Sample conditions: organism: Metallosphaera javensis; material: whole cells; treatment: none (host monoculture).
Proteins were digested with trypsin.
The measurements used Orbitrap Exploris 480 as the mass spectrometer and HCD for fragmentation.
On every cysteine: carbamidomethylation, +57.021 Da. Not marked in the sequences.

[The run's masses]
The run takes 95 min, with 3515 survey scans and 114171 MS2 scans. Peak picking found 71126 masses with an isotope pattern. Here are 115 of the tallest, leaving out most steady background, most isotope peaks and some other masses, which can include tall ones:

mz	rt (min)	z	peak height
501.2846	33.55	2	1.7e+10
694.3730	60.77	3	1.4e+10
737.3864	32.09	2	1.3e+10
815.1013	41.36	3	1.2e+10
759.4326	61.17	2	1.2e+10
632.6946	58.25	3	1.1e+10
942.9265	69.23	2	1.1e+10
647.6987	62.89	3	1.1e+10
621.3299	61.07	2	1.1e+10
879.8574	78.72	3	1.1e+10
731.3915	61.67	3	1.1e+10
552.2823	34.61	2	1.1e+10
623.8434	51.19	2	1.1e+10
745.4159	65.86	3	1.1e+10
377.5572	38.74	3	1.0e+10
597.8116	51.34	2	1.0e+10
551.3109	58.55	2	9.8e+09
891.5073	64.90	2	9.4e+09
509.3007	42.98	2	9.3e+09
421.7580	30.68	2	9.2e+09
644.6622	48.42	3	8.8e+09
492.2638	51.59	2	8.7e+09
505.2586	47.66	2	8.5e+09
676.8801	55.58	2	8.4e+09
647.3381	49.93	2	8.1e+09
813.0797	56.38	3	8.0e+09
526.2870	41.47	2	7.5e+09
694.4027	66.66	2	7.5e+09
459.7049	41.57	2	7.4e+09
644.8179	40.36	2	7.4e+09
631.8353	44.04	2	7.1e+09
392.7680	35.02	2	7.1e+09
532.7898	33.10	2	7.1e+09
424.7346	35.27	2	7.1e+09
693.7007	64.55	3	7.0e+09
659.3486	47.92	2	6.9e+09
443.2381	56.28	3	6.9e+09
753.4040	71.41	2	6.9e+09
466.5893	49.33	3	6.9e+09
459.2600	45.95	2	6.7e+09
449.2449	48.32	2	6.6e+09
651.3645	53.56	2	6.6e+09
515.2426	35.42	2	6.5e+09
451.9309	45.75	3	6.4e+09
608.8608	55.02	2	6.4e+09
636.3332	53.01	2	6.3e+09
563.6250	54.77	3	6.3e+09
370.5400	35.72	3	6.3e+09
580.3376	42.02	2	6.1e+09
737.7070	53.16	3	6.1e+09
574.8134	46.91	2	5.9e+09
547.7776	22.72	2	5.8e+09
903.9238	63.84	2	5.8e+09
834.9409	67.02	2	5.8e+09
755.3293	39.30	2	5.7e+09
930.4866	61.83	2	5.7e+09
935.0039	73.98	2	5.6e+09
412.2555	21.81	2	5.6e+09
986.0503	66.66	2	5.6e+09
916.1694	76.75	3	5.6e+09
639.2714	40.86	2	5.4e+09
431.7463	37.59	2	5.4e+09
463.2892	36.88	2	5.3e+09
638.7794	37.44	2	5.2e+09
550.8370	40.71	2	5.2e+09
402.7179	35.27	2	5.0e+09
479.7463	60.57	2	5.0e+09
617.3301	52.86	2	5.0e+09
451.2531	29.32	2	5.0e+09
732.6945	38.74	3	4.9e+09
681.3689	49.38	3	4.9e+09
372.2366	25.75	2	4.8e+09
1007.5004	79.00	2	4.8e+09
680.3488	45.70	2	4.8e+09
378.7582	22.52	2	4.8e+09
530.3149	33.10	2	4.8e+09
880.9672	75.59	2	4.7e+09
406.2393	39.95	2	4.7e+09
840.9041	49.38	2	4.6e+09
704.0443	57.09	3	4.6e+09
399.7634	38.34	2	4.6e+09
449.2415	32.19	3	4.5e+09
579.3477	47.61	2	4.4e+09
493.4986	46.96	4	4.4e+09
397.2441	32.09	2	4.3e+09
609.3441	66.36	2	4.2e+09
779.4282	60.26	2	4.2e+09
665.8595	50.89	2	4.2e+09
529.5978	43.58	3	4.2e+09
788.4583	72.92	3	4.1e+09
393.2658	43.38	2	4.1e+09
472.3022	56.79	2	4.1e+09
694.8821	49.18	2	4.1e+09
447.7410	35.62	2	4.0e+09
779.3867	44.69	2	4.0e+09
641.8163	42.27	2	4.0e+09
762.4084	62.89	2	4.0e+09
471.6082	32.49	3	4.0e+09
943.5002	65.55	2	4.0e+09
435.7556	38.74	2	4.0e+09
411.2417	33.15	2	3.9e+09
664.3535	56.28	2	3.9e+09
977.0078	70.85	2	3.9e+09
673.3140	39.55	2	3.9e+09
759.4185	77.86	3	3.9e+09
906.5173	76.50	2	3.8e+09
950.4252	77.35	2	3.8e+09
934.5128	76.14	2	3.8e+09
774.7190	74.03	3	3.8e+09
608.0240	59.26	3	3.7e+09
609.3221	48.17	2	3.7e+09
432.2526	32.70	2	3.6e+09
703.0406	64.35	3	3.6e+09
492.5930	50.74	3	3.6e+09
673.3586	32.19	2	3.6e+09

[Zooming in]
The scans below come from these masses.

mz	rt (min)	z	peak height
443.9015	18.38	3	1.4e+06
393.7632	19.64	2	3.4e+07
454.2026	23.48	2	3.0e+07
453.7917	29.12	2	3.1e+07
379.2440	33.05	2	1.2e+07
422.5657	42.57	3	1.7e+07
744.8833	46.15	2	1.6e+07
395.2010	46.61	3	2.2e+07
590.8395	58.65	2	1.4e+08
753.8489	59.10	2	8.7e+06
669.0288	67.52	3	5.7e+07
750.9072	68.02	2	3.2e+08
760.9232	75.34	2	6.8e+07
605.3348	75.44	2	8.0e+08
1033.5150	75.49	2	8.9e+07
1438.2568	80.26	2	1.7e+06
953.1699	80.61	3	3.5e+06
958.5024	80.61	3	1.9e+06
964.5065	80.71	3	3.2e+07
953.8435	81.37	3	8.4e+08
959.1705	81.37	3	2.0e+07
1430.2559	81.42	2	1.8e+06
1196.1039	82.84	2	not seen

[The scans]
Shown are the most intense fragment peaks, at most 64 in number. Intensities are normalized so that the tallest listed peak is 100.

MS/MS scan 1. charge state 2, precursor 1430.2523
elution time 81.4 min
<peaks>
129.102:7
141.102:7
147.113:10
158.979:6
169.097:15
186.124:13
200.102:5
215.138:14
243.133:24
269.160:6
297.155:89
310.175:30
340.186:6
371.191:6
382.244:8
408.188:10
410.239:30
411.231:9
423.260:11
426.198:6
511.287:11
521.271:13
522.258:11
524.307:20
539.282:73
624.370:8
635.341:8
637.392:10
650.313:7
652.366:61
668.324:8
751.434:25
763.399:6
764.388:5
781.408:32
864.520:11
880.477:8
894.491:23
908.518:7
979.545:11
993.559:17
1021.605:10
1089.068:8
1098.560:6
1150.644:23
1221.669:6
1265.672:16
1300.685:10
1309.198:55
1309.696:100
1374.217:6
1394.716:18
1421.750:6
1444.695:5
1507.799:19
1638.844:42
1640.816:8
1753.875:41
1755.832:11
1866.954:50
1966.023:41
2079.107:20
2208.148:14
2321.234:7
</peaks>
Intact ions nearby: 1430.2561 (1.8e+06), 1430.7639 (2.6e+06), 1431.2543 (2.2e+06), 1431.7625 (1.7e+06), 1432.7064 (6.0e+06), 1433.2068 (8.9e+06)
Ion assignments: {"147.113": "y1 +K", "310.175": "y2 +Y", "423.260": "y3 +I", "524.307": "y4 +T", "637.392": "y5 +I", "908.518": "y7 +RD", "1021.605": "y8 +L", "1150.644": "y9 +E", "1265.672": "y10 +D", "1394.716": "y11 +E", "1507.799": "y12 +L", "1638.844": "y13 +M", "1753.875": "y14 +D", "1866.954": "y15 +L", "1966.023": "y16 +V", "2079.107": "y17 +I", "2208.148": "y18 +E", "2321.234": "y19 +L", "1309.198": "y22^2+ +PAQ", "243.133": "b2 +IE", "340.186": "b3 +P", "539.282": "b5 +AQ", "652.366": "b6 +L", "781.408": "b7 +E", "894.491": "b8 +I", "993.559": "b9 +V", "1221.669": "b11 +LD", "129.102": "y1-H2O", "1300.685": "y22-NH3^2+", "521.271": "b5-H2O", "522.258": "b5-NH3", "635.341": "b6-NH3", "763.399": "b7-H2O", "764.388": "b7-NH3", "215.138": "a2", "511.287": "a5", "624.370": "a6", "1421.750": "p-NH3^2+", "141.102": "int. PA-CO", "169.097": "int. PA", "200.102": "int. AQ", "297.155": "int. PAQ", "371.191": "int. QLE", "410.239": "int. PAQL", "426.198": "int. EPAQ", "1309.696": "y22^2+ iso1"}
What it could be:
1) IEPAQLEIVLDMLEDELRDITIYK (prob. 99%)

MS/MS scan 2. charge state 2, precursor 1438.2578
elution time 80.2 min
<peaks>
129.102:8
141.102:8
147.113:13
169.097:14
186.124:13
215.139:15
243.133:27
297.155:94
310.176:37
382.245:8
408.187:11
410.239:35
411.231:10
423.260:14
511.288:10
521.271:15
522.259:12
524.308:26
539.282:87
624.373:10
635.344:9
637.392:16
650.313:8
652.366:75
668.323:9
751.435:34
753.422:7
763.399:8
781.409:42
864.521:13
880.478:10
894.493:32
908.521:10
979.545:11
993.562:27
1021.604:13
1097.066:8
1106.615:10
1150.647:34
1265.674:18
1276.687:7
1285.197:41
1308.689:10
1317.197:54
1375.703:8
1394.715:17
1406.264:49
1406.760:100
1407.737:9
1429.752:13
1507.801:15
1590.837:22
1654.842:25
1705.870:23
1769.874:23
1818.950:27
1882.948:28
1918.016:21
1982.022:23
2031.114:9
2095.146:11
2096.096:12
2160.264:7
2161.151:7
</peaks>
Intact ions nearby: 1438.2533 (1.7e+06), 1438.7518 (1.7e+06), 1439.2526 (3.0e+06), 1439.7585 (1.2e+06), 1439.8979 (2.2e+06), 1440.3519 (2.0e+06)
Against scan 1, this peptide measures about 16.01 Da heavier. Recurring here: that scan's y4, y5, y7, y8, y9, y10, y11 and y12. Shifted by that mass, divided by the ion's charge: scan 1's y13 to 1654.842, y14 to 1769.874, y15 to 1882.948, y16 to 1982.022, y22^2+ to 1317.197.
Ion assignments: {"147.113": "y1 +K", "310.176": "y2 +Y", "423.260": "y3 +I", "524.308": "y4 +T", "637.392": "y5 +I", "908.521": "y7 +RD", "1021.604": "y8 +L", "1150.647": "y9 +E", "1265.674": "y10 +D", "1394.715": "y11 +E", "1507.801": "y12 +L", "1654.842": "y13 +M(ox)", "1769.874": "y14 +D", "1882.948": "y15 +L", "1982.022": "y16 +V", "1317.197": "y22^2+", "243.133": "b2 +IE", "539.282": "b5 +PAQ", "652.366": "b6 +L", "781.409": "b7 +E", "894.493": "b8 +I", "993.562": "b9 +V", "129.102": "y1-H2O", "1590.837": "y13-CH4SO", "1705.870": "y14-CH4SO", "1818.950": "y15-CH4SO", "1918.016": "y16-CH4SO", "2031.114": "y17-CH4SO", "1285.197": "y22-CH4SO^2+", "1308.689": "y22-NH3^2+", "521.271": "b5-H2O", "522.259": "b5-NH3", "635.344": "b6-NH3", "763.399": "b7-H2O", "215.139": "a2", "511.288": "a5", "624.373": "a6", "1406.264": "p-CH4SO^2+", "1429.752": "p-NH3^2+", "141.102": "int. PA-CO", "169.097": "int. PA", "297.155": "int. PAQ", "410.239": "int. PAQL", "1406.760": "p-CH4SO^2+ iso1"}
What it could be:
1) IEPAQLEIVLDM(ox)LEDELRDITIYK (prob. 99%)

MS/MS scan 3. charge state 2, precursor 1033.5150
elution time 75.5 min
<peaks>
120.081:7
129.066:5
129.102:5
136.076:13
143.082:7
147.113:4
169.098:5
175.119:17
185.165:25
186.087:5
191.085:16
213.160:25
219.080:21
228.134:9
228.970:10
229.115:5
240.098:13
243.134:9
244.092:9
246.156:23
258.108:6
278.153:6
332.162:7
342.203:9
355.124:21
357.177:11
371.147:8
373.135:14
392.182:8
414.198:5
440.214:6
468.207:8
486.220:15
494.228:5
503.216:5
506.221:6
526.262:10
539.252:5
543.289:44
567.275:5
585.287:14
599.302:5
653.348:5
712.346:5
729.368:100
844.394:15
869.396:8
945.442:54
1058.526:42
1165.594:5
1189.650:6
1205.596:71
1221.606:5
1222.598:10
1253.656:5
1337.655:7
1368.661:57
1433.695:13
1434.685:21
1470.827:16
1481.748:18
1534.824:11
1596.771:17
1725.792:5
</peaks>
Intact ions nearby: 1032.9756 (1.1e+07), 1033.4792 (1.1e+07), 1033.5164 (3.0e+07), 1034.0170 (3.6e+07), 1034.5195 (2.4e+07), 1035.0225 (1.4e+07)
Ion assignments: {"175.119": "y1 +R", "246.156": "y2 +A", "543.289": "y5 +PAE", "729.368": "y6 +W", "844.394": "y7 +D", "945.442": "y8 +T", "1058.526": "y9 +I", "1205.596": "y10 +F", "1368.661": "y11 +Y", "1481.748": "y12 +L", "1596.771": "y13 +D", "213.160": "b2 +VL", "342.203": "b3 +E", "585.287": "b5 +QD", "1337.655": "b11", "526.262": "y5-NH3", "712.346": "y6-NH3", "567.275": "b5-H2O", "185.165": "a2", "169.098": "int. PA", "240.098": "int. EQ-H2O", "243.134": "int. LE", "244.092": "int. QD", "258.108": "int. EQ", "355.124": "int. EQD-H2O", "357.177": "int. QDL", "373.135": "int. EQD", "392.182": "int. DLY", "486.220": "int. LEQD", "539.252": "int. DLYF", "120.081": "Imm-F", "136.076": "Imm-Y"}
What it could be:
1) VLEQDLYFITDWPAEAR (prob. 99%)

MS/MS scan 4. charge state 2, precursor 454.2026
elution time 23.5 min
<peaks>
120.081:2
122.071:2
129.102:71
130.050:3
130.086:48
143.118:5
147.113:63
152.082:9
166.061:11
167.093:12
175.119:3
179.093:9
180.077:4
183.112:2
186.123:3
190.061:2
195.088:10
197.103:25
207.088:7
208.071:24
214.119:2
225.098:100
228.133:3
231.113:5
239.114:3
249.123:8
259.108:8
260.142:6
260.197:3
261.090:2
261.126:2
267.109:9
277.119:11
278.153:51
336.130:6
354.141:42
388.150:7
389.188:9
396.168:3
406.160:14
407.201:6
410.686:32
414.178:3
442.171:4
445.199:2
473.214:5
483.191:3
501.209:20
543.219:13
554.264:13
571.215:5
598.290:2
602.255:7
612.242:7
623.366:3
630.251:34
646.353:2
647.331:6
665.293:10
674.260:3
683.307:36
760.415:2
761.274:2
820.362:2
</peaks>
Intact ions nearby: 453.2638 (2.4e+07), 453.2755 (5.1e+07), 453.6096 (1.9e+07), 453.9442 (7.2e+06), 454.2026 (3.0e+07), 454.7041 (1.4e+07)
Ion assignments: {"147.113": "y1 +K", "278.153": "y2 +M", "554.264": "y4 +FE", "683.307": "y5 +E", "820.362": "y6 +H", "410.686": "y6^2+", "225.098": "b2 +SH", "354.141": "b3 +E", "501.209": "b4 +F", "630.251": "b5 +E", "129.102": "y1-H2O", "130.086": "y1-NH3", "260.142": "y2-H2O", "261.126": "y2-NH3", "389.188": "y3-H2O", "665.293": "y5-H2O", "207.088": "b2-H2O", "336.130": "b3-H2O", "612.242": "b5-H2O", "197.103": "a2", "473.214": "a4", "602.255": "a5", "445.199": "p-H2O^2+", "239.114": "int. HE-CO", "249.123": "int. EF-CO", "259.108": "int. EF-H2O", "261.090": "int. EM", "267.109": "int. HE", "277.119": "int. EF", "388.150": "int. EFE-H2O", "396.168": "int. HEF-H2O", "406.160": "int. EFE", "414.178": "int. HEF", "543.219": "int. HEFE", "120.081": "Imm-F"}
What it could be:
1) SHEFEMK (prob. 99%)

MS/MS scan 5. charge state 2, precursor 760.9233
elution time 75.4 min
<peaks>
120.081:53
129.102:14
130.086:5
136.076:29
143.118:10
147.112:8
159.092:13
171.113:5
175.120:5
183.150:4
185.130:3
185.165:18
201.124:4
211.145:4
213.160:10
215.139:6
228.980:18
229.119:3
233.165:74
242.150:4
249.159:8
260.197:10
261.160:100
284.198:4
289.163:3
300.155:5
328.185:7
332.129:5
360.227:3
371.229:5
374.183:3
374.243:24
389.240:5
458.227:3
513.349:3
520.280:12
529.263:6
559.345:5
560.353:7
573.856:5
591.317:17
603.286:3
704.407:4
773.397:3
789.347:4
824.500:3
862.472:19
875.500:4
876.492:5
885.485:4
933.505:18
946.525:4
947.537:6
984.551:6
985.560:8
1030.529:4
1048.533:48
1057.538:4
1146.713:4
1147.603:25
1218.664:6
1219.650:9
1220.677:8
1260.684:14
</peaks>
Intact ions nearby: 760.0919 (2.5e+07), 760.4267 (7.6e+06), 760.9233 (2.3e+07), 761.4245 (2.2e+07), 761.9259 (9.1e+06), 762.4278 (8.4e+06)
Ion assignments: {"147.112": "y1 +K", "260.197": "y2 +L", "389.240": "y3 +E", "520.280": "y4 +M", "591.317": "y5 +A", "704.407": "y6 +I", "862.472": "y8 +TG", "933.505": "y9 +A", "1048.533": "y10 +D", "1147.603": "y11 +V", "1260.684": "y12 +L", "261.160": "b2 +IF", "374.243": "b3 +L", "129.102": "y1-H2O", "130.086": "y1-NH3", "371.229": "y3-H2O", "1030.529": "y10-H2O", "233.165": "a2", "143.118": "int. GI-CO", "171.113": "int. GI", "185.130": "int. IA", "185.165": "int. LV-CO", "213.160": "int. LV", "242.150": "int. GIA", "328.185": "int. LVD", "332.129": "int. AME", "360.227": "int. FLV", "120.081": "Imm-F"}
What it could be:
1) IFLVDATGIAMELK (prob. 99%)

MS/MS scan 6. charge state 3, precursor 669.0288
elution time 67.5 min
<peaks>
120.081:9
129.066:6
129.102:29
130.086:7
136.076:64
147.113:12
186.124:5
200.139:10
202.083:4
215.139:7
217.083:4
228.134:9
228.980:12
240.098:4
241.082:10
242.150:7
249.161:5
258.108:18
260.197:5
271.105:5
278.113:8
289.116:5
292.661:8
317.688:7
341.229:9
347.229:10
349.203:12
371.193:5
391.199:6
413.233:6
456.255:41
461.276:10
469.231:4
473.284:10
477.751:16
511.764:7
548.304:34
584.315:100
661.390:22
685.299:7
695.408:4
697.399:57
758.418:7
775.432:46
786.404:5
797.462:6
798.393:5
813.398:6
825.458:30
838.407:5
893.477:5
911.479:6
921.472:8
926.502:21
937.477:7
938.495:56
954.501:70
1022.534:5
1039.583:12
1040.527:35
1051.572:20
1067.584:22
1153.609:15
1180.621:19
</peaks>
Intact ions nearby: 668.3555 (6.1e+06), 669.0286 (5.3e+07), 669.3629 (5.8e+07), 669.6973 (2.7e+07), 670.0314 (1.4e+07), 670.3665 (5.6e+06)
Ion assignments: {"147.113": "y1 +K", "260.197": "y2 +L", "347.229": "y3 +S", "461.276": "y4 +N", "548.304": "y5 +S", "661.390": "y6 +L", "775.432": "y7 +N", "938.495": "y8 +Y", "1051.572": "y9 +L", "1180.621": "y10 +E", "341.229": "b3 +RAL", "456.255": "b4 +D", "584.315": "b5 +Q", "292.661": "b5^2+", "697.399": "b6 +L", "349.203": "b6^2+", "825.458": "b7 +Q", "413.233": "b7^2+", "954.501": "b8 +E", "477.751": "b8^2+", "1067.584": "b9 +L", "129.102": "y1-H2O", "130.086": "y1-NH3", "921.472": "y8-NH3", "937.477": "b8-NH3", "797.462": "a7", "926.502": "a8", "1039.583": "a9", "200.139": "int. NL-CO", "202.083": "int. SN", "228.134": "int. NL", "240.098": "int. QE-H2O", "242.150": "int. QL", "258.108": "int. QE", "271.105": "int. SNS-H2O", "278.113": "int. YN", "289.116": "int. SNS", "371.193": "int. LQE", "391.199": "int. LYN", "136.076": "Imm-Y"}
What it could be:
1) RALDQLQELYNLSNSLK (prob. 99%)

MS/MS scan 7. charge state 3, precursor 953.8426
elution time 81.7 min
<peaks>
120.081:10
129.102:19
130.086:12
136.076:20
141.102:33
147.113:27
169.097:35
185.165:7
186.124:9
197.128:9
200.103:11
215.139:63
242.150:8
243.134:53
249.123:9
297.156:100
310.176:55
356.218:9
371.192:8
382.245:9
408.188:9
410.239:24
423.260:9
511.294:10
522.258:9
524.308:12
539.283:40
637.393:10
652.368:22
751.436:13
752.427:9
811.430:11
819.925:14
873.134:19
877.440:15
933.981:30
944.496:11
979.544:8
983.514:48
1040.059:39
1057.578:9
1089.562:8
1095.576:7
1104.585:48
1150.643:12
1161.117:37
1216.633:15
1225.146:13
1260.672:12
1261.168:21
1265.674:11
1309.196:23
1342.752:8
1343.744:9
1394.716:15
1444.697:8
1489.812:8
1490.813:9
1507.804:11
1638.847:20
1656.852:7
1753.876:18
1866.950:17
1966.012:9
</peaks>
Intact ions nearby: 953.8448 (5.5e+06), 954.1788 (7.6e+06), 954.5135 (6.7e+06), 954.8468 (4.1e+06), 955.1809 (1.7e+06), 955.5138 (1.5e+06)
The same neutral mass as scan 1, at another charge and at about the same time. The peaks in common include scan 1's y10, y11, y12, y13, y14, y15, y16 and y22^2+.
Ion assignments: {"147.113": "y1 +K", "310.176": "y2 +Y", "423.260": "y3 +I", "524.308": "y4 +T", "637.393": "y5 +I", "752.427": "y6 +D", "1150.643": "y9 +ELR", "1265.674": "y10 +D", "1394.716": "y11 +E", "1507.804": "y12 +L", "1638.847": "y13 +M", "819.925": "y13^2+", "1753.876": "y14 +D", "877.440": "y14^2+", "1866.950": "y15 +L", "933.981": "y15^2+", "1966.012": "y16 +V", "983.514": "y16^2+", "1040.059": "y17^2+ +I", "1104.585": "y18^2+ +E", "1161.117": "y19^2+ +L", "1225.146": "y20^2+ +Q", "1260.672": "y21^2+ +A", "1309.196": "y22^2+ +P", "873.134": "y22^3+", "243.134": "b2 +IE", "539.283": "b5 +PAQ", "652.368": "b6 +L", "129.102": "y1-H2O", "130.086": "y1-NH3", "1095.576": "y18-H2O^2+", "1216.633": "y20-NH3^2+", "522.258": "b5-NH3", "215.139": "a2", "141.102": "int. PA-CO", "169.097": "int. PA", "200.103": "int. AQ", "242.150": "int. QL", "297.156": "int. PAQ", "356.218": "int. LEI", "371.192": "int. QLE", "410.239": "int. PAQL", "136.076": "Imm-Y", "1261.168": "y21^2+ iso1"}
What it could be:
1) IEPAQLEIVLDMLEDELRDITIYK (prob. 99%)

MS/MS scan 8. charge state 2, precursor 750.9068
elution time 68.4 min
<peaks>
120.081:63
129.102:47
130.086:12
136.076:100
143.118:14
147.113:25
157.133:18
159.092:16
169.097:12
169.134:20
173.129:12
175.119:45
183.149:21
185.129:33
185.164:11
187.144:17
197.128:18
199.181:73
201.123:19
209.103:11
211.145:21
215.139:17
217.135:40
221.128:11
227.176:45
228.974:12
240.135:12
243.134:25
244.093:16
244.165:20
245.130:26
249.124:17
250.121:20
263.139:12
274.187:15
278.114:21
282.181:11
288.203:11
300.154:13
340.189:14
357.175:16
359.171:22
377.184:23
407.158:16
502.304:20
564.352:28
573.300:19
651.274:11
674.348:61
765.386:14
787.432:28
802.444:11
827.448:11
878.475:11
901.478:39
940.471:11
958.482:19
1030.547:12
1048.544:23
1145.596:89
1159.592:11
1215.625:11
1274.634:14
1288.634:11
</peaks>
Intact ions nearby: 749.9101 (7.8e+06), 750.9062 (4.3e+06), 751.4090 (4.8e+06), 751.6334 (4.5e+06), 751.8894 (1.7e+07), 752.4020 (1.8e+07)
Ion assignments: {"175.119": "y1 +R", "274.187": "y2 +V", "502.304": "y4 +VE", "674.348": "y6 +GD", "787.432": "y7 +I", "901.478": "y8 +N", "1048.544": "y9 +F", "1145.596": "y10 +P", "573.300": "y10^2+", "1274.634": "y11 +E", "227.176": "b2 +LL", "199.181": "a2", "340.189": "int. LEP", "359.171": "int. PFN", "120.081": "Imm-F"}
What it could be:
1) LLEPFNIGDVEVR (prob. 99%)

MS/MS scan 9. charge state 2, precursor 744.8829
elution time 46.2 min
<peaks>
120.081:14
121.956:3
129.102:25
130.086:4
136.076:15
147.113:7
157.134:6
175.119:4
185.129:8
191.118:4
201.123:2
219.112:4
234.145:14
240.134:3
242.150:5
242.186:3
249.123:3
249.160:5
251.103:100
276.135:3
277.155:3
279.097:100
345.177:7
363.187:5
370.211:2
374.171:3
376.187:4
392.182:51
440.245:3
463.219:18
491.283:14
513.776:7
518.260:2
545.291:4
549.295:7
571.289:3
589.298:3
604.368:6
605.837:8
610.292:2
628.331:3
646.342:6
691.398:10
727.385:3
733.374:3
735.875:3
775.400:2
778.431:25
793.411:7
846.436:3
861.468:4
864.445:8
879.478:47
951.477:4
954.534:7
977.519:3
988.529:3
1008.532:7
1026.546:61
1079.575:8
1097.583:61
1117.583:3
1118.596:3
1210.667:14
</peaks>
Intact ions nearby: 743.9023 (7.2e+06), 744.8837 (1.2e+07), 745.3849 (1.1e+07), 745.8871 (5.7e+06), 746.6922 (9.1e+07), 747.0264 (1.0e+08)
Ion assignments: {"147.113": "y1 +K", "234.145": "y2 +S", "363.187": "y3 +E", "491.283": "y4 +K", "604.368": "y5 +L", "691.398": "y6 +S", "778.431": "y7 +S", "879.478": "y8 +T", "440.245": "y8^2+", "1026.546": "y9 +F", "513.776": "y9^2+", "1097.583": "y10 +A", "549.295": "y10^2+", "1210.667": "y11 +L", "605.837": "y11^2+", "279.097": "b2 +DY", "392.182": "b3 +L", "463.219": "b4 +A", "610.292": "b5 +F", "129.102": "y1-H2O", "130.086": "y1-NH3", "345.177": "y3-H2O", "861.468": "y8-H2O", "1008.532": "y9-H2O", "1079.575": "y10-H2O", "374.171": "b3-H2O", "251.103": "a2", "735.875": "p-H2O^2+", "157.134": "int. LA-CO", "185.129": "int. LA", "191.118": "int. AF-CO", "201.123": "int. SL", "219.112": "int. AF", "242.186": "int. LK", "249.123": "int. FT", "249.160": "int. YL-CO", "277.155": "int. YL", "120.081": "Imm-F", "136.076": "Imm-Y"}
What it could be:
1) DYLAFTSSLKESK (prob. 99%)

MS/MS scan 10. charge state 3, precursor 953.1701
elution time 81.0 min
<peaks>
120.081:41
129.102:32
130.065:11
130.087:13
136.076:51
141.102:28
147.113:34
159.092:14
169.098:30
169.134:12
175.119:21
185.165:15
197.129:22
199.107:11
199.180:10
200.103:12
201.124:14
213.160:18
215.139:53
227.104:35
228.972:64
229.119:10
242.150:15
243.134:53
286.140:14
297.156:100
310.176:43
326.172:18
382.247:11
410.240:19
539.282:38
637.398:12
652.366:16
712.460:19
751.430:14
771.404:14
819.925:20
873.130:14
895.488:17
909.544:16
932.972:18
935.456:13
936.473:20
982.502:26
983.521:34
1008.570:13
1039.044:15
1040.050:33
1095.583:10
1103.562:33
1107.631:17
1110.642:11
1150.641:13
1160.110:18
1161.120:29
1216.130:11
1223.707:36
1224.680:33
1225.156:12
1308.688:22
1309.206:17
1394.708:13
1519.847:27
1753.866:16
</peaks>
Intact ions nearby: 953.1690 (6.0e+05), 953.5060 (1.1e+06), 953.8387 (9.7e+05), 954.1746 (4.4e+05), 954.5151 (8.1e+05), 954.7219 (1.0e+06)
Ion assignments: {"147.113": "y1 +K", "310.176": "y2 +Y", "637.398": "y5 +ITI", "1150.641": "y9", "1394.708": "y11 +ED", "932.972": "y15^2+", "982.502": "y16^2+ +V", "1039.044": "y17^2+ +I", "1103.562": "y18^2+ +E", "1160.110": "y19^2+ +L", "243.134": "b2 +IE", "539.282": "b5 +PAQ", "652.366": "b6 +L", "129.102": "y1-H2O", "130.087": "y1-NH3", "215.139": "a2", "297.156": "int. PAQ", "410.240": "int. PAQL", "136.076": "Imm-Y"}
What it could be:
1) IEPAQLEIVLD(-h2o)M(ox)LEDELRDITIYK (prob. 35%)
2) something else (prob. 65%)

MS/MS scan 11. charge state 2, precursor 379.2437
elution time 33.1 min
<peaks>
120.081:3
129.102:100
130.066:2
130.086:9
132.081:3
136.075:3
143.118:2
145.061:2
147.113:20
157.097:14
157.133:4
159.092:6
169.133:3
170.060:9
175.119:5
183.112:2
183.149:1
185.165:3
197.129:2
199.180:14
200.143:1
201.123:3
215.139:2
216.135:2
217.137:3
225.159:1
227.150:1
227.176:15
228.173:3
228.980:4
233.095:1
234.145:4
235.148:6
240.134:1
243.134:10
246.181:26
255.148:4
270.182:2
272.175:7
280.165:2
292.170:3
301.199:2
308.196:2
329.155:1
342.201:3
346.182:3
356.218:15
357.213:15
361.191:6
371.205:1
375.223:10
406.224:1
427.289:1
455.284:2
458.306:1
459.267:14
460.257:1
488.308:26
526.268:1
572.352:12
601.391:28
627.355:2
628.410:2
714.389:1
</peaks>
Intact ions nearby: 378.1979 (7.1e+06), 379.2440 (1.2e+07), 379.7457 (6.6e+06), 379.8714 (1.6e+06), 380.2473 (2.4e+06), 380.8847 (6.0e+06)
Ion assignments: {"147.113": "y1 +K", "246.181": "y2 +V", "375.223": "y3 +E", "488.308": "y4 +L", "601.391": "y5 +I", "301.199": "y5^2+", "157.097": "b2 +GV", "270.182": "b3 +I", "130.086": "y1-NH3", "228.173": "y2-H2O", "357.213": "y3-H2O", "129.102": "a2", "199.180": "int. IL-CO", "215.139": "int. LE-CO", "227.176": "int. IL", "243.134": "int. LE", "342.201": "int. LEV", "356.218": "int. ILE", "455.284": "int. VILE"}
What it could be:
1) GVILEVK (prob. 80%)
2) something else (prob. 20%)

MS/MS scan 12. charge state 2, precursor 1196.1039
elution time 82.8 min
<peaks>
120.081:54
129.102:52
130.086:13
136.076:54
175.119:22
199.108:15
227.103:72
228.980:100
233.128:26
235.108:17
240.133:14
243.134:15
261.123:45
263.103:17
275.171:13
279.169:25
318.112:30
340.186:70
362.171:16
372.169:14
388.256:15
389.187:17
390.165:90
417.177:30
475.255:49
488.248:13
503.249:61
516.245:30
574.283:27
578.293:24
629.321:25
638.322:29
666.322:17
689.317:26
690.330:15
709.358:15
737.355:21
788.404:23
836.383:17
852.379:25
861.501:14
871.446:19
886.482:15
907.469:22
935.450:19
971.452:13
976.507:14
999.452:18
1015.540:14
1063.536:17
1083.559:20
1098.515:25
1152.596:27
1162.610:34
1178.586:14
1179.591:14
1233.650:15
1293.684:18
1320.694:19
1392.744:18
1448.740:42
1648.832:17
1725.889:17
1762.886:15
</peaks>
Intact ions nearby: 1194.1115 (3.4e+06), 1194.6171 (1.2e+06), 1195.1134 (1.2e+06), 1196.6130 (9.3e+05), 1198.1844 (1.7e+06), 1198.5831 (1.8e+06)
Ion assignments: {"279.169": "y2 +FL", "907.469": "y7", "1293.684": "y11", "1392.744": "y12 +V", "1725.889": "y15 +ADF", "261.123": "b2 +YP", "390.165": "b3 +E", "503.249": "b4 +L", "666.322": "b5 +Y", "737.355": "b6 +A", "852.379": "b7 +D", "999.452": "b8 +F", "1098.515": "b9 +V", "871.446": "b15^2+", "1179.591": "b10-H2O", "233.128": "a2", "362.171": "a3", "475.255": "a4", "638.322": "a5", "709.358": "a6", "971.452": "a8", "340.186": "int. PEL", "574.283": "int. PELYA", "689.317": "int. PELYAD", "120.081": "Imm-F", "136.076": "Imm-Y"}
What it could be:
1) YPELYADFVVSSLKELEEFL (prob. 99%)

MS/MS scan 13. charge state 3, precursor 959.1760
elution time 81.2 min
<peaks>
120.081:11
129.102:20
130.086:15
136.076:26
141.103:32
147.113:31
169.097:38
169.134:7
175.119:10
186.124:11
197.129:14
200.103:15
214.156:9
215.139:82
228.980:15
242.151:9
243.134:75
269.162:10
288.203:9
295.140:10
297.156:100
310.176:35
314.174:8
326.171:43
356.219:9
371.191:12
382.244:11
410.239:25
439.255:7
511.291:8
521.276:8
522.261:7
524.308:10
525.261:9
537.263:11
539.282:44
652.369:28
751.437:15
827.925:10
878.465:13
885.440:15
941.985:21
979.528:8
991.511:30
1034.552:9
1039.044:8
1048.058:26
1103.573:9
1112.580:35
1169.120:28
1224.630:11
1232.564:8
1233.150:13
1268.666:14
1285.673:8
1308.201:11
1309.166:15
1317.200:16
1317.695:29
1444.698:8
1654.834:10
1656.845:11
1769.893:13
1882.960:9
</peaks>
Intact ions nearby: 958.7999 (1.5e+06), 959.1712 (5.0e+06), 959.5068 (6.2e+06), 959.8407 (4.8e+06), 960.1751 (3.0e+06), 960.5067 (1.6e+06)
Same neutral mass as scan 2, at another charge. Recurring here: scan 2's b6, y1, y2, y4, y13, y14, y15 and y22^2+.
Ion assignments: {"147.113": "y1 +K", "310.176": "y2 +Y", "524.308": "y4 +TI", "1654.834": "y13", "827.925": "y13^2+", "1769.893": "y14 +D", "885.440": "y14^2+", "1882.960": "y15 +L", "941.985": "y15^2+", "991.511": "y16^2+ +V", "1048.058": "y17^2+ +I", "1112.580": "y18^2+ +E", "1169.120": "y19^2+ +L", "1233.150": "y20^2+ +Q", "1268.666": "y21^2+ +A", "1317.200": "y22^2+ +P", "878.465": "y22^3+", "243.134": "b2 +IE", "539.282": "b5 +PAQ", "652.369": "b6 +L", "129.102": "y1-H2O", "130.086": "y1-NH3", "1039.044": "y17-H2O^2+", "1103.573": "y18-H2O^2+", "1224.630": "y20-NH3^2+", "1308.201": "y22-H2O^2+", "521.276": "b5-H2O", "522.261": "b5-NH3", "215.139": "a2", "511.291": "a5", "141.103": "int. PA-CO", "169.097": "int. PA", "200.103": "int. AQ", "214.156": "int. QL-CO", "242.151": "int. QL", "297.156": "int. PAQ", "356.219": "int. LEI", "371.191": "int. QLE", "410.239": "int. PAQL", "136.076": "Imm-Y", "1317.695": "y22^2+ iso1"}
What it could be:
1) IEPAQLEIVLDM(ox)LEDELRDITIYK (prob. 99%)

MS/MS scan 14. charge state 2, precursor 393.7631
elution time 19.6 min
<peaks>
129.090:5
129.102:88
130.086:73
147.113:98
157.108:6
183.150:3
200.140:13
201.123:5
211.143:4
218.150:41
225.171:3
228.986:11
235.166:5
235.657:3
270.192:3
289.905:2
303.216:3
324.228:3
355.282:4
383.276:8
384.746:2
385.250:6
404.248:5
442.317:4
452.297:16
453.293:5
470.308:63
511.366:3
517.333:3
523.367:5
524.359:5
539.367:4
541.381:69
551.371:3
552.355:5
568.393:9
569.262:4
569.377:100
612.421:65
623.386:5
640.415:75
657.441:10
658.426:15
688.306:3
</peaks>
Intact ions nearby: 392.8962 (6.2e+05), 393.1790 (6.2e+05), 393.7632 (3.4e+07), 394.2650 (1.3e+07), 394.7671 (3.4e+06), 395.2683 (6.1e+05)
Ion assignments: {"147.113": "y1 +K", "218.150": "y2 +A", "404.248": "y4 +SV", "517.333": "y5 +I", "270.192": "b2 +RI", "383.276": "b3 +I", "470.308": "b4 +S", "235.657": "b4^2+", "569.377": "b5 +V", "640.415": "b6 +A", "129.102": "y1-H2O", "130.086": "y1-NH3", "200.140": "y2-H2O", "201.123": "y2-NH3", "452.297": "b4-H2O", "551.371": "b5-H2O", "552.355": "b5-NH3", "623.386": "b6-NH3", "355.282": "a3", "442.317": "a4", "541.381": "a5", "612.421": "a6", "385.250": "p-NH3^2+"}
What it could be:
1) RIISVAK (prob. 95%)

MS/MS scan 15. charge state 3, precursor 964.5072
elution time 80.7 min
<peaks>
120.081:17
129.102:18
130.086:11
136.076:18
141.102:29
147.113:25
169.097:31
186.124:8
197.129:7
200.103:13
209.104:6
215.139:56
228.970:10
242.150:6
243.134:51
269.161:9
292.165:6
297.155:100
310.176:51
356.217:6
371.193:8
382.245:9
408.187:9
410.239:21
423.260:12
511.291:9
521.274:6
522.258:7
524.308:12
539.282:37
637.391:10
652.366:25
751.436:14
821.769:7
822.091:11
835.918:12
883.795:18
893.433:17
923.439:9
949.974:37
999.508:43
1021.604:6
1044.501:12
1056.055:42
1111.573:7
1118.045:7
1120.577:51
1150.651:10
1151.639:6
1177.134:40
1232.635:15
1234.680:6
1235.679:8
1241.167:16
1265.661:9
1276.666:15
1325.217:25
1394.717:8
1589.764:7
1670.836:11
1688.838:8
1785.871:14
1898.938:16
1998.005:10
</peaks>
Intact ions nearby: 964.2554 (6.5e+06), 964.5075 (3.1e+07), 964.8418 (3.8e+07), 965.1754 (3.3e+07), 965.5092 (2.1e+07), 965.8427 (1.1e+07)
Relative to scan 7, the neutral mass is about 31.99 Da heavier. The peaks in common include that scan's y1, y2, y3, y4, y5, y9, y10 and y11. Moved by the same mass, divided by the ion's charge: that scan's y13 to 1670.836, y13^2+ to 835.918, y14 to 1785.871, y14^2+ to 893.433, y15 to 1898.938.
Ion assignments: {"147.113": "y1 +K", "310.176": "y2 +Y", "423.260": "y3 +I", "524.308": "y4 +T", "637.391": "y5 +I", "1021.604": "y8 +LRD", "1150.651": "y9 +E", "1265.661": "y10 +D", "1394.717": "y11 +E", "1670.836": "y13 +M(diox)L", "835.918": "y13^2+", "1785.871": "y14 +D", "893.433": "y14^2+", "1898.938": "y15 +L", "949.974": "y15^2+", "1998.005": "y16 +V", "999.508": "y16^2+", "1056.055": "y17^2+ +I", "1120.577": "y18^2+ +E", "1276.666": "y21^2+ +AQL", "883.795": "y22^3+ +P", "243.134": "b2 +IE", "539.282": "b5 +PAQ", "652.366": "b6 +L", "129.102": "y1-H2O", "130.086": "y1-NH3", "292.165": "y2-H2O", "1111.573": "y18-H2O^2+", "1232.635": "y20-NH3^2+", "521.274": "b5-H2O", "522.258": "b5-NH3", "215.139": "a2", "511.291": "a5", "141.102": "int. PA-CO", "169.097": "int. PA", "200.103": "int. AQ", "242.150": "int. QL", "297.155": "int. PAQ", "356.217": "int. LEI", "371.193": "int. QLE", "410.239": "int. PAQL", "136.076": "Imm-Y"}
What it could be:
1) IEPAQLEIVLDM(diox)LEDELRDITIYK (prob. 85%)
2) something else (prob. 15%)

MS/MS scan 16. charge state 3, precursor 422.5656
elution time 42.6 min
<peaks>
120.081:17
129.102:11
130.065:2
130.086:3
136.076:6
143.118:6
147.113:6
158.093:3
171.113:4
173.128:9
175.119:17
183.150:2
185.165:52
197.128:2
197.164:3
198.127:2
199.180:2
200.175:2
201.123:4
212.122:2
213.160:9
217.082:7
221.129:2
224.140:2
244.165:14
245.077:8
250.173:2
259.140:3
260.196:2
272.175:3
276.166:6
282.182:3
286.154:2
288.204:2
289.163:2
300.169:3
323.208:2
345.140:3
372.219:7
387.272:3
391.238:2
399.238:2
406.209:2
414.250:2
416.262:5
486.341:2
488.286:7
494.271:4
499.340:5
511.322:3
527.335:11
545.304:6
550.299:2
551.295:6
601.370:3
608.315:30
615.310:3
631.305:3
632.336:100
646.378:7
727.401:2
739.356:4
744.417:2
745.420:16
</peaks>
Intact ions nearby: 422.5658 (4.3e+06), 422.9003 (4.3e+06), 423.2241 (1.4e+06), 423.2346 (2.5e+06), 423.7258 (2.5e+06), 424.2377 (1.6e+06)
Ion assignments: {"175.119": "y1 +R", "276.166": "y2 +T", "212.122": "y3^2+ +F", "494.271": "y4 +A", "551.295": "y5 +G", "608.315": "y6 +G", "739.356": "y7 +M", "414.250": "b3 +KVW", "527.335": "b4 +I", "158.093": "y1-NH3", "259.140": "y2-NH3", "406.209": "y3-NH3", "200.175": "a2", "499.340": "a4", "399.238": "int. VWI", "120.081": "Imm-F"}
What it could be:
1) KVWIMGGAFTR (prob. 99%)

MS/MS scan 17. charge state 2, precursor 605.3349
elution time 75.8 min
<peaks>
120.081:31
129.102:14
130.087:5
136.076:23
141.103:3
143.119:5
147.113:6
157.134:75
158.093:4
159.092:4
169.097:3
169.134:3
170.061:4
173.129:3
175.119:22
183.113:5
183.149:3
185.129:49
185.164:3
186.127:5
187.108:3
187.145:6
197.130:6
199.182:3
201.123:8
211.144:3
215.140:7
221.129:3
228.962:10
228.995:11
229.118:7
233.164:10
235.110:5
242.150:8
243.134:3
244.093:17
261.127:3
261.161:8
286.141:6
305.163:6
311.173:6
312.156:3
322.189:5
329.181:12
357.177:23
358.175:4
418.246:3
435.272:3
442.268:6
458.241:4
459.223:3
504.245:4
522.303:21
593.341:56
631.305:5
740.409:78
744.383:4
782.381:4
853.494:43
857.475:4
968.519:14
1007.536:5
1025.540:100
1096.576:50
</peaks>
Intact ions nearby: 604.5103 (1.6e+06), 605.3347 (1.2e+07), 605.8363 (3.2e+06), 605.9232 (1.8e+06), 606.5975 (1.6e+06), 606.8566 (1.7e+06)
Ion assignments: {"175.119": "y1 +R", "322.189": "y2 +F", "435.272": "y3 +L", "522.303": "y4 +S", "593.341": "y5 +A", "740.409": "y6 +F", "853.494": "y7 +L", "968.519": "y8 +D", "1025.540": "y9 +G", "1096.576": "y10 +A", "185.129": "b2 +LA", "242.150": "b3 +G", "357.177": "b4 +D", "158.093": "y1-NH3", "305.163": "y2-NH3", "418.246": "y3-NH3", "1007.536": "y9-H2O", "157.134": "a2", "329.181": "a4", "173.129": "int. SL-CO", "183.113": "int. SL-H2O", "201.123": "int. SL", "229.118": "int. DL", "233.164": "int. LF-CO", "244.093": "int. AGD", "261.161": "int. LF", "286.141": "int. GDL", "120.081": "Imm-F"}
What it could be:
1) LAGDLFASLFR (prob. 99%)

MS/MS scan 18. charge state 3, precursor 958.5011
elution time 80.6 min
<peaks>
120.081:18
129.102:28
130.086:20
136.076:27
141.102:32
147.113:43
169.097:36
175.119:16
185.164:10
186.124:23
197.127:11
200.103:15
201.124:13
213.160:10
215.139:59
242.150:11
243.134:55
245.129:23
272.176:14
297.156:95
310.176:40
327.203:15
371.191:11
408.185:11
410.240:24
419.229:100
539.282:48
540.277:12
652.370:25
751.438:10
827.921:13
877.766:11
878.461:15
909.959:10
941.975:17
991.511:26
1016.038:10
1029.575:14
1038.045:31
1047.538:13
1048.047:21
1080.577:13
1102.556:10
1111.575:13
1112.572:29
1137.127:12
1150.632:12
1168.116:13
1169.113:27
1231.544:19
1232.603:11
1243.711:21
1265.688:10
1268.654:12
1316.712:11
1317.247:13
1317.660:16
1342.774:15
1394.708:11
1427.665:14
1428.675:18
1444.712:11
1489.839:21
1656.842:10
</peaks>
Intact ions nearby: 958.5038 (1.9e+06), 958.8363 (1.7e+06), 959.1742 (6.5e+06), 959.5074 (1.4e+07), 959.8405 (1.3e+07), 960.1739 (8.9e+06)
Ion assignments: {"147.113": "y1 +K", "310.176": "y2 +Y", "1150.632": "y9", "1265.688": "y10 +D", "1394.708": "y11 +E", "1111.575": "y18^2+", "1168.116": "y19^2+ +L", "243.134": "b2 +IE", "539.282": "b5 +PAQ", "652.370": "b6 +L", "129.102": "y1-H2O", "130.086": "y1-NH3", "1038.045": "y17-H2O^2+", "215.139": "a2", "297.156": "int. PAQ", "371.191": "int. QLE", "410.240": "int. PAQL", "136.076": "Imm-Y"}
What it could be:
1) IEPAQLEIVLD(me)MLEDELRDITIYK (prob. 25%)
2) IEPAQLE(me)IVLDMLEDELRDITIYK (prob. 15%)
3) something else (prob. 60%)

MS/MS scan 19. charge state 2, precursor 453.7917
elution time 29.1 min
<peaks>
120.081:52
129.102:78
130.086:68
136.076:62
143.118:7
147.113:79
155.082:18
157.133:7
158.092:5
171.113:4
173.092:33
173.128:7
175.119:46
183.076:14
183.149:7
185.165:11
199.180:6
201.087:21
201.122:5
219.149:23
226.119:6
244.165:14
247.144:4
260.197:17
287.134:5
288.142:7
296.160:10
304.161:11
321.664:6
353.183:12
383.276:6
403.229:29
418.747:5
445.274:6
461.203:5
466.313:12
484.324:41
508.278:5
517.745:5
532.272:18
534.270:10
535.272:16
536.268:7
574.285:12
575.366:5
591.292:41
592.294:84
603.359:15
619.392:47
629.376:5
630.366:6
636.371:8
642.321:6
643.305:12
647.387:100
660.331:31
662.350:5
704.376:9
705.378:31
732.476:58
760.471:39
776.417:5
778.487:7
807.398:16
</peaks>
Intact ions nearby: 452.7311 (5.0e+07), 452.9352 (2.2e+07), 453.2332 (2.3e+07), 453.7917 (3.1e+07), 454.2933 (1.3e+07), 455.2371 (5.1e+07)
Ion assignments: {"147.113": "y1 +K", "260.197": "y2 +L", "383.276": "b3 +RLL", "484.324": "b4 +T", "647.387": "b5 +Y", "760.471": "b6 +L", "129.102": "y1-H2O", "130.086": "y1-NH3", "466.313": "b4-H2O", "629.376": "b5-H2O", "630.366": "b5-NH3", "619.392": "a5", "732.476": "a6", "445.274": "p-NH3^2+", "136.076": "Imm-Y"}
What it could be:
1) RLLTYLK (prob. 98%)
Apparently also in the isolation window: VFQELDR, 2+, precursor 453.74. Ions: y1 175.119, b2 247.144, y3 403.229, y4 532.272, y5 660.331, y6 807.398

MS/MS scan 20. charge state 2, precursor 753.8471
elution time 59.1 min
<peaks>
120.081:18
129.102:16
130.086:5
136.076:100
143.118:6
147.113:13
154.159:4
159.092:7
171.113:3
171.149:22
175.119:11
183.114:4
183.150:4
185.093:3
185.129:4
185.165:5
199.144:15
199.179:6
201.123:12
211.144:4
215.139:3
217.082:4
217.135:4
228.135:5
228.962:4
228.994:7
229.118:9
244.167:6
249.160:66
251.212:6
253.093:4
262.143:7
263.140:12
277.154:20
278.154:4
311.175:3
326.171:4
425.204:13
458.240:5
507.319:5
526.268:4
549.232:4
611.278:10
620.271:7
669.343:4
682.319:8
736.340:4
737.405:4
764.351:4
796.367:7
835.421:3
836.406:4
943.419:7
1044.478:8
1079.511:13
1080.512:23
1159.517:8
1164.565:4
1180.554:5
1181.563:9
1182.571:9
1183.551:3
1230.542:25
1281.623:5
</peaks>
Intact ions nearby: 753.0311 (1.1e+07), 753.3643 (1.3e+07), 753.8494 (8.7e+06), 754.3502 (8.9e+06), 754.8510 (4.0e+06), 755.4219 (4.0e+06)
Ion assignments: {"147.113": "y1 +K", "262.143": "y2 +D", "425.204": "y3 +Y", "611.278": "y4 +W", "682.319": "y5 +A", "796.367": "y6 +N", "943.419": "y7 +F", "1044.478": "y8 +T", "1159.517": "y9 +D", "1230.542": "y10 +A", "277.154": "b2 +YL", "129.102": "y1-H2O", "130.086": "y1-NH3", "249.160": "a2", "185.129": "int. LA", "217.082": "int. DT", "120.081": "Imm-F", "136.076": "Imm-Y", "159.092": "Imm-W"}
What it could be:
1) YLADTFNAWYDK (prob. 99%)

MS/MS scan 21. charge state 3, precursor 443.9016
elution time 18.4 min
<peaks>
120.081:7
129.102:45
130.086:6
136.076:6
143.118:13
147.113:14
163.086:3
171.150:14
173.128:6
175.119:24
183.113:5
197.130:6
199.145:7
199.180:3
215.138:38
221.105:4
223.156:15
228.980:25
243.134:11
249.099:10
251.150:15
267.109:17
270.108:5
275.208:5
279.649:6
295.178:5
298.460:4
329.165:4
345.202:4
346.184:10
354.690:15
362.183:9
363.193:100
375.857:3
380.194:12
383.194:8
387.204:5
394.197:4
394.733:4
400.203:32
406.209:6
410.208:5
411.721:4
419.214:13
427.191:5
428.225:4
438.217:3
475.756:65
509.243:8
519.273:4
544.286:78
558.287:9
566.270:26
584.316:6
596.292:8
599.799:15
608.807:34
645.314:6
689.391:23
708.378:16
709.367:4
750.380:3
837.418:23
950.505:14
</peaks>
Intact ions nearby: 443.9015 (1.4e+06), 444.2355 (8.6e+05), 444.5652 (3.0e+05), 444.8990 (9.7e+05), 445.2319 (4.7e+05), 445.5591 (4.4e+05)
Ion assignments: {"175.119": "y1 +R", "346.184": "y3 +GN", "509.243": "y4 +Y", "566.270": "y5 +G", "708.378": "y6 +K(me)", "354.690": "y6^2+", "837.418": "y7 +E", "419.214": "y7^2+", "950.505": "y8 +L", "475.756": "y8^2+", "544.286": "y9^2+ +H", "363.193": "y9^3+", "608.807": "y10^2+ +E", "406.209": "y10^3+", "243.134": "b2 +LE", "380.194": "b3 +H", "410.208": "y7-H2O^2+", "599.799": "y10-H2O^2+", "362.183": "b3-H2O", "215.138": "a2", "223.156": "int. HL-CO", "249.099": "int. EH-H2O", "251.150": "int. HL", "267.109": "int. EH", "136.076": "Imm-Y"}
What it could be:
1) LEHLEK(me)GYGNR (prob. 90%)

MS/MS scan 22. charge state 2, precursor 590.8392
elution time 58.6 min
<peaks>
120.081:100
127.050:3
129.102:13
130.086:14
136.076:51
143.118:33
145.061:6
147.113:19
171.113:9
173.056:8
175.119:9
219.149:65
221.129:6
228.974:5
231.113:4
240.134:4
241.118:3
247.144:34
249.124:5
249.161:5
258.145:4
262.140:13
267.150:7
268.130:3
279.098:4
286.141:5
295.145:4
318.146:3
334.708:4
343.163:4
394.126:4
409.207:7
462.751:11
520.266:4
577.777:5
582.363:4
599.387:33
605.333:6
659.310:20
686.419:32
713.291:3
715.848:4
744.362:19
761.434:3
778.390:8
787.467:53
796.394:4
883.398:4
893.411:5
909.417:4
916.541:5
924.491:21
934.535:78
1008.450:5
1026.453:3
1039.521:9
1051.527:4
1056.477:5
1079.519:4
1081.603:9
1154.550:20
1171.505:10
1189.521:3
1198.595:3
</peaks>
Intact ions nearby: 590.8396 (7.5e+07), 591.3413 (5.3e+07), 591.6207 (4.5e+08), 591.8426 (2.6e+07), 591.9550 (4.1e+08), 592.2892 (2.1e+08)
Ion assignments: {"175.119": "y1 +R", "599.387": "y5", "686.419": "y6 +S", "787.467": "y7 +T", "934.535": "y8 +F", "1081.603": "y9 +F", "247.144": "b2 +VF", "582.363": "y5-NH3", "334.708": "y6-H2O^2+", "219.149": "a2", "221.129": "int. FT-CO", "231.113": "int. FT-H2O", "249.124": "int. FT", "267.150": "int. FF-CO", "295.145": "int. FF", "120.081": "Imm-F"}
What it could be:
1) VFFTSPTLLR (prob. 99%)
Apparently also in the isolation window: DGLGLYDDYRPVFDK, 3+, precursor 591.62. Ions: y1 147.113, b2 173.056, y2 262.140, b3 286.141, b4 343.163, y3 409.207, y5 605.333, y6 761.434, y7 924.491, y8 1039.521, y9 1154.550

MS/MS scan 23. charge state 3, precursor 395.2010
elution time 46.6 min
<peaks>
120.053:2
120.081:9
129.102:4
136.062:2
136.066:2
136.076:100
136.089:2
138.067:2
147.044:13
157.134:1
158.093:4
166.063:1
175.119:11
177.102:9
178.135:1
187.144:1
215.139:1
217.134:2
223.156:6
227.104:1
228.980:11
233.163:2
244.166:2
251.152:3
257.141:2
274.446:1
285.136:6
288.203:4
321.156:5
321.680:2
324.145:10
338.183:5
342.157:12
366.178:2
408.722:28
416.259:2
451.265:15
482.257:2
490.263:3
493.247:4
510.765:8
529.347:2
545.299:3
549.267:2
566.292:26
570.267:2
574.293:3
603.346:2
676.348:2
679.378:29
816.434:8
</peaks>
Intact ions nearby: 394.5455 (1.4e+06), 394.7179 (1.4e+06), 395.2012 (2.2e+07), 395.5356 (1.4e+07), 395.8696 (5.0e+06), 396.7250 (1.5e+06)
Ion assignments: {"175.119": "y1 +R", "338.183": "y2 +Y", "451.265": "y3 +L", "566.292": "y4 +D", "679.378": "y5 +I", "816.434": "y6 +H", "408.722": "y6^2+", "482.257": "y7^2+ +F", "510.765": "y8^2+ +G", "158.093": "y1-NH3", "321.156": "y2-NH3", "549.267": "y4-NH3", "223.156": "int. HI-CO", "251.152": "int. HI", "257.141": "int. FH-CO", "285.136": "int. FH", "342.157": "int. GFH", "366.178": "int. HID", "120.081": "Imm-F", "136.076": "Imm-Y"}
What it could be:
1) YGFHIDLYR (prob. 99%)

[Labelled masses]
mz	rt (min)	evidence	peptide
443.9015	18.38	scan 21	LEHLEK(me)GYGNR
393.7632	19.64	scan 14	RIISVAK
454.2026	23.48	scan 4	SHEFEMK
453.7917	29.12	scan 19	RLLTYLK
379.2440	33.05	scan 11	GVILEVK (uncertain)
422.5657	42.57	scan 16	KVWIMGGAFTR
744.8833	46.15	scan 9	DYLAFTSSLKESK
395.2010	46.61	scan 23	YGFHIDLYR
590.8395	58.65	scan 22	VFFTSPTLLR
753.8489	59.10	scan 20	YLADTFNAWYDK
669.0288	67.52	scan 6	RALDQLQELYNLSNSLK
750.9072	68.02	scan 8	LLEPFNIGDVEVR
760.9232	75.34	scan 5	IFLVDATGIAMELK
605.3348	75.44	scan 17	LAGDLFASLFR
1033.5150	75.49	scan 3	VLEQDLYFITDWPAEAR
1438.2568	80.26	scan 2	IEPAQLEIVLDM(ox)LEDELRDITIYK
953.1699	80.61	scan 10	IEPAQLEIVLD(-h2o)M(ox)LEDELRDITIYK (only a guess)
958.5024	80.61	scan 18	IEPAQLEIVLD(me)MLEDELRDITIYK (only a guess)
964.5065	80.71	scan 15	IEPAQLEIVLDM(diox)LEDELRDITIYK
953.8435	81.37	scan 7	IEPAQLEIVLDMLEDELRDITIYK
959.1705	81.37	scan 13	IEPAQLEIVLDM(ox)LEDELRDITIYK
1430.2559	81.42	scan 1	IEPAQLEIVLDMLEDELRDITIYK
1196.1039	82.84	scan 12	YPELYADFVVSSLKELEEFL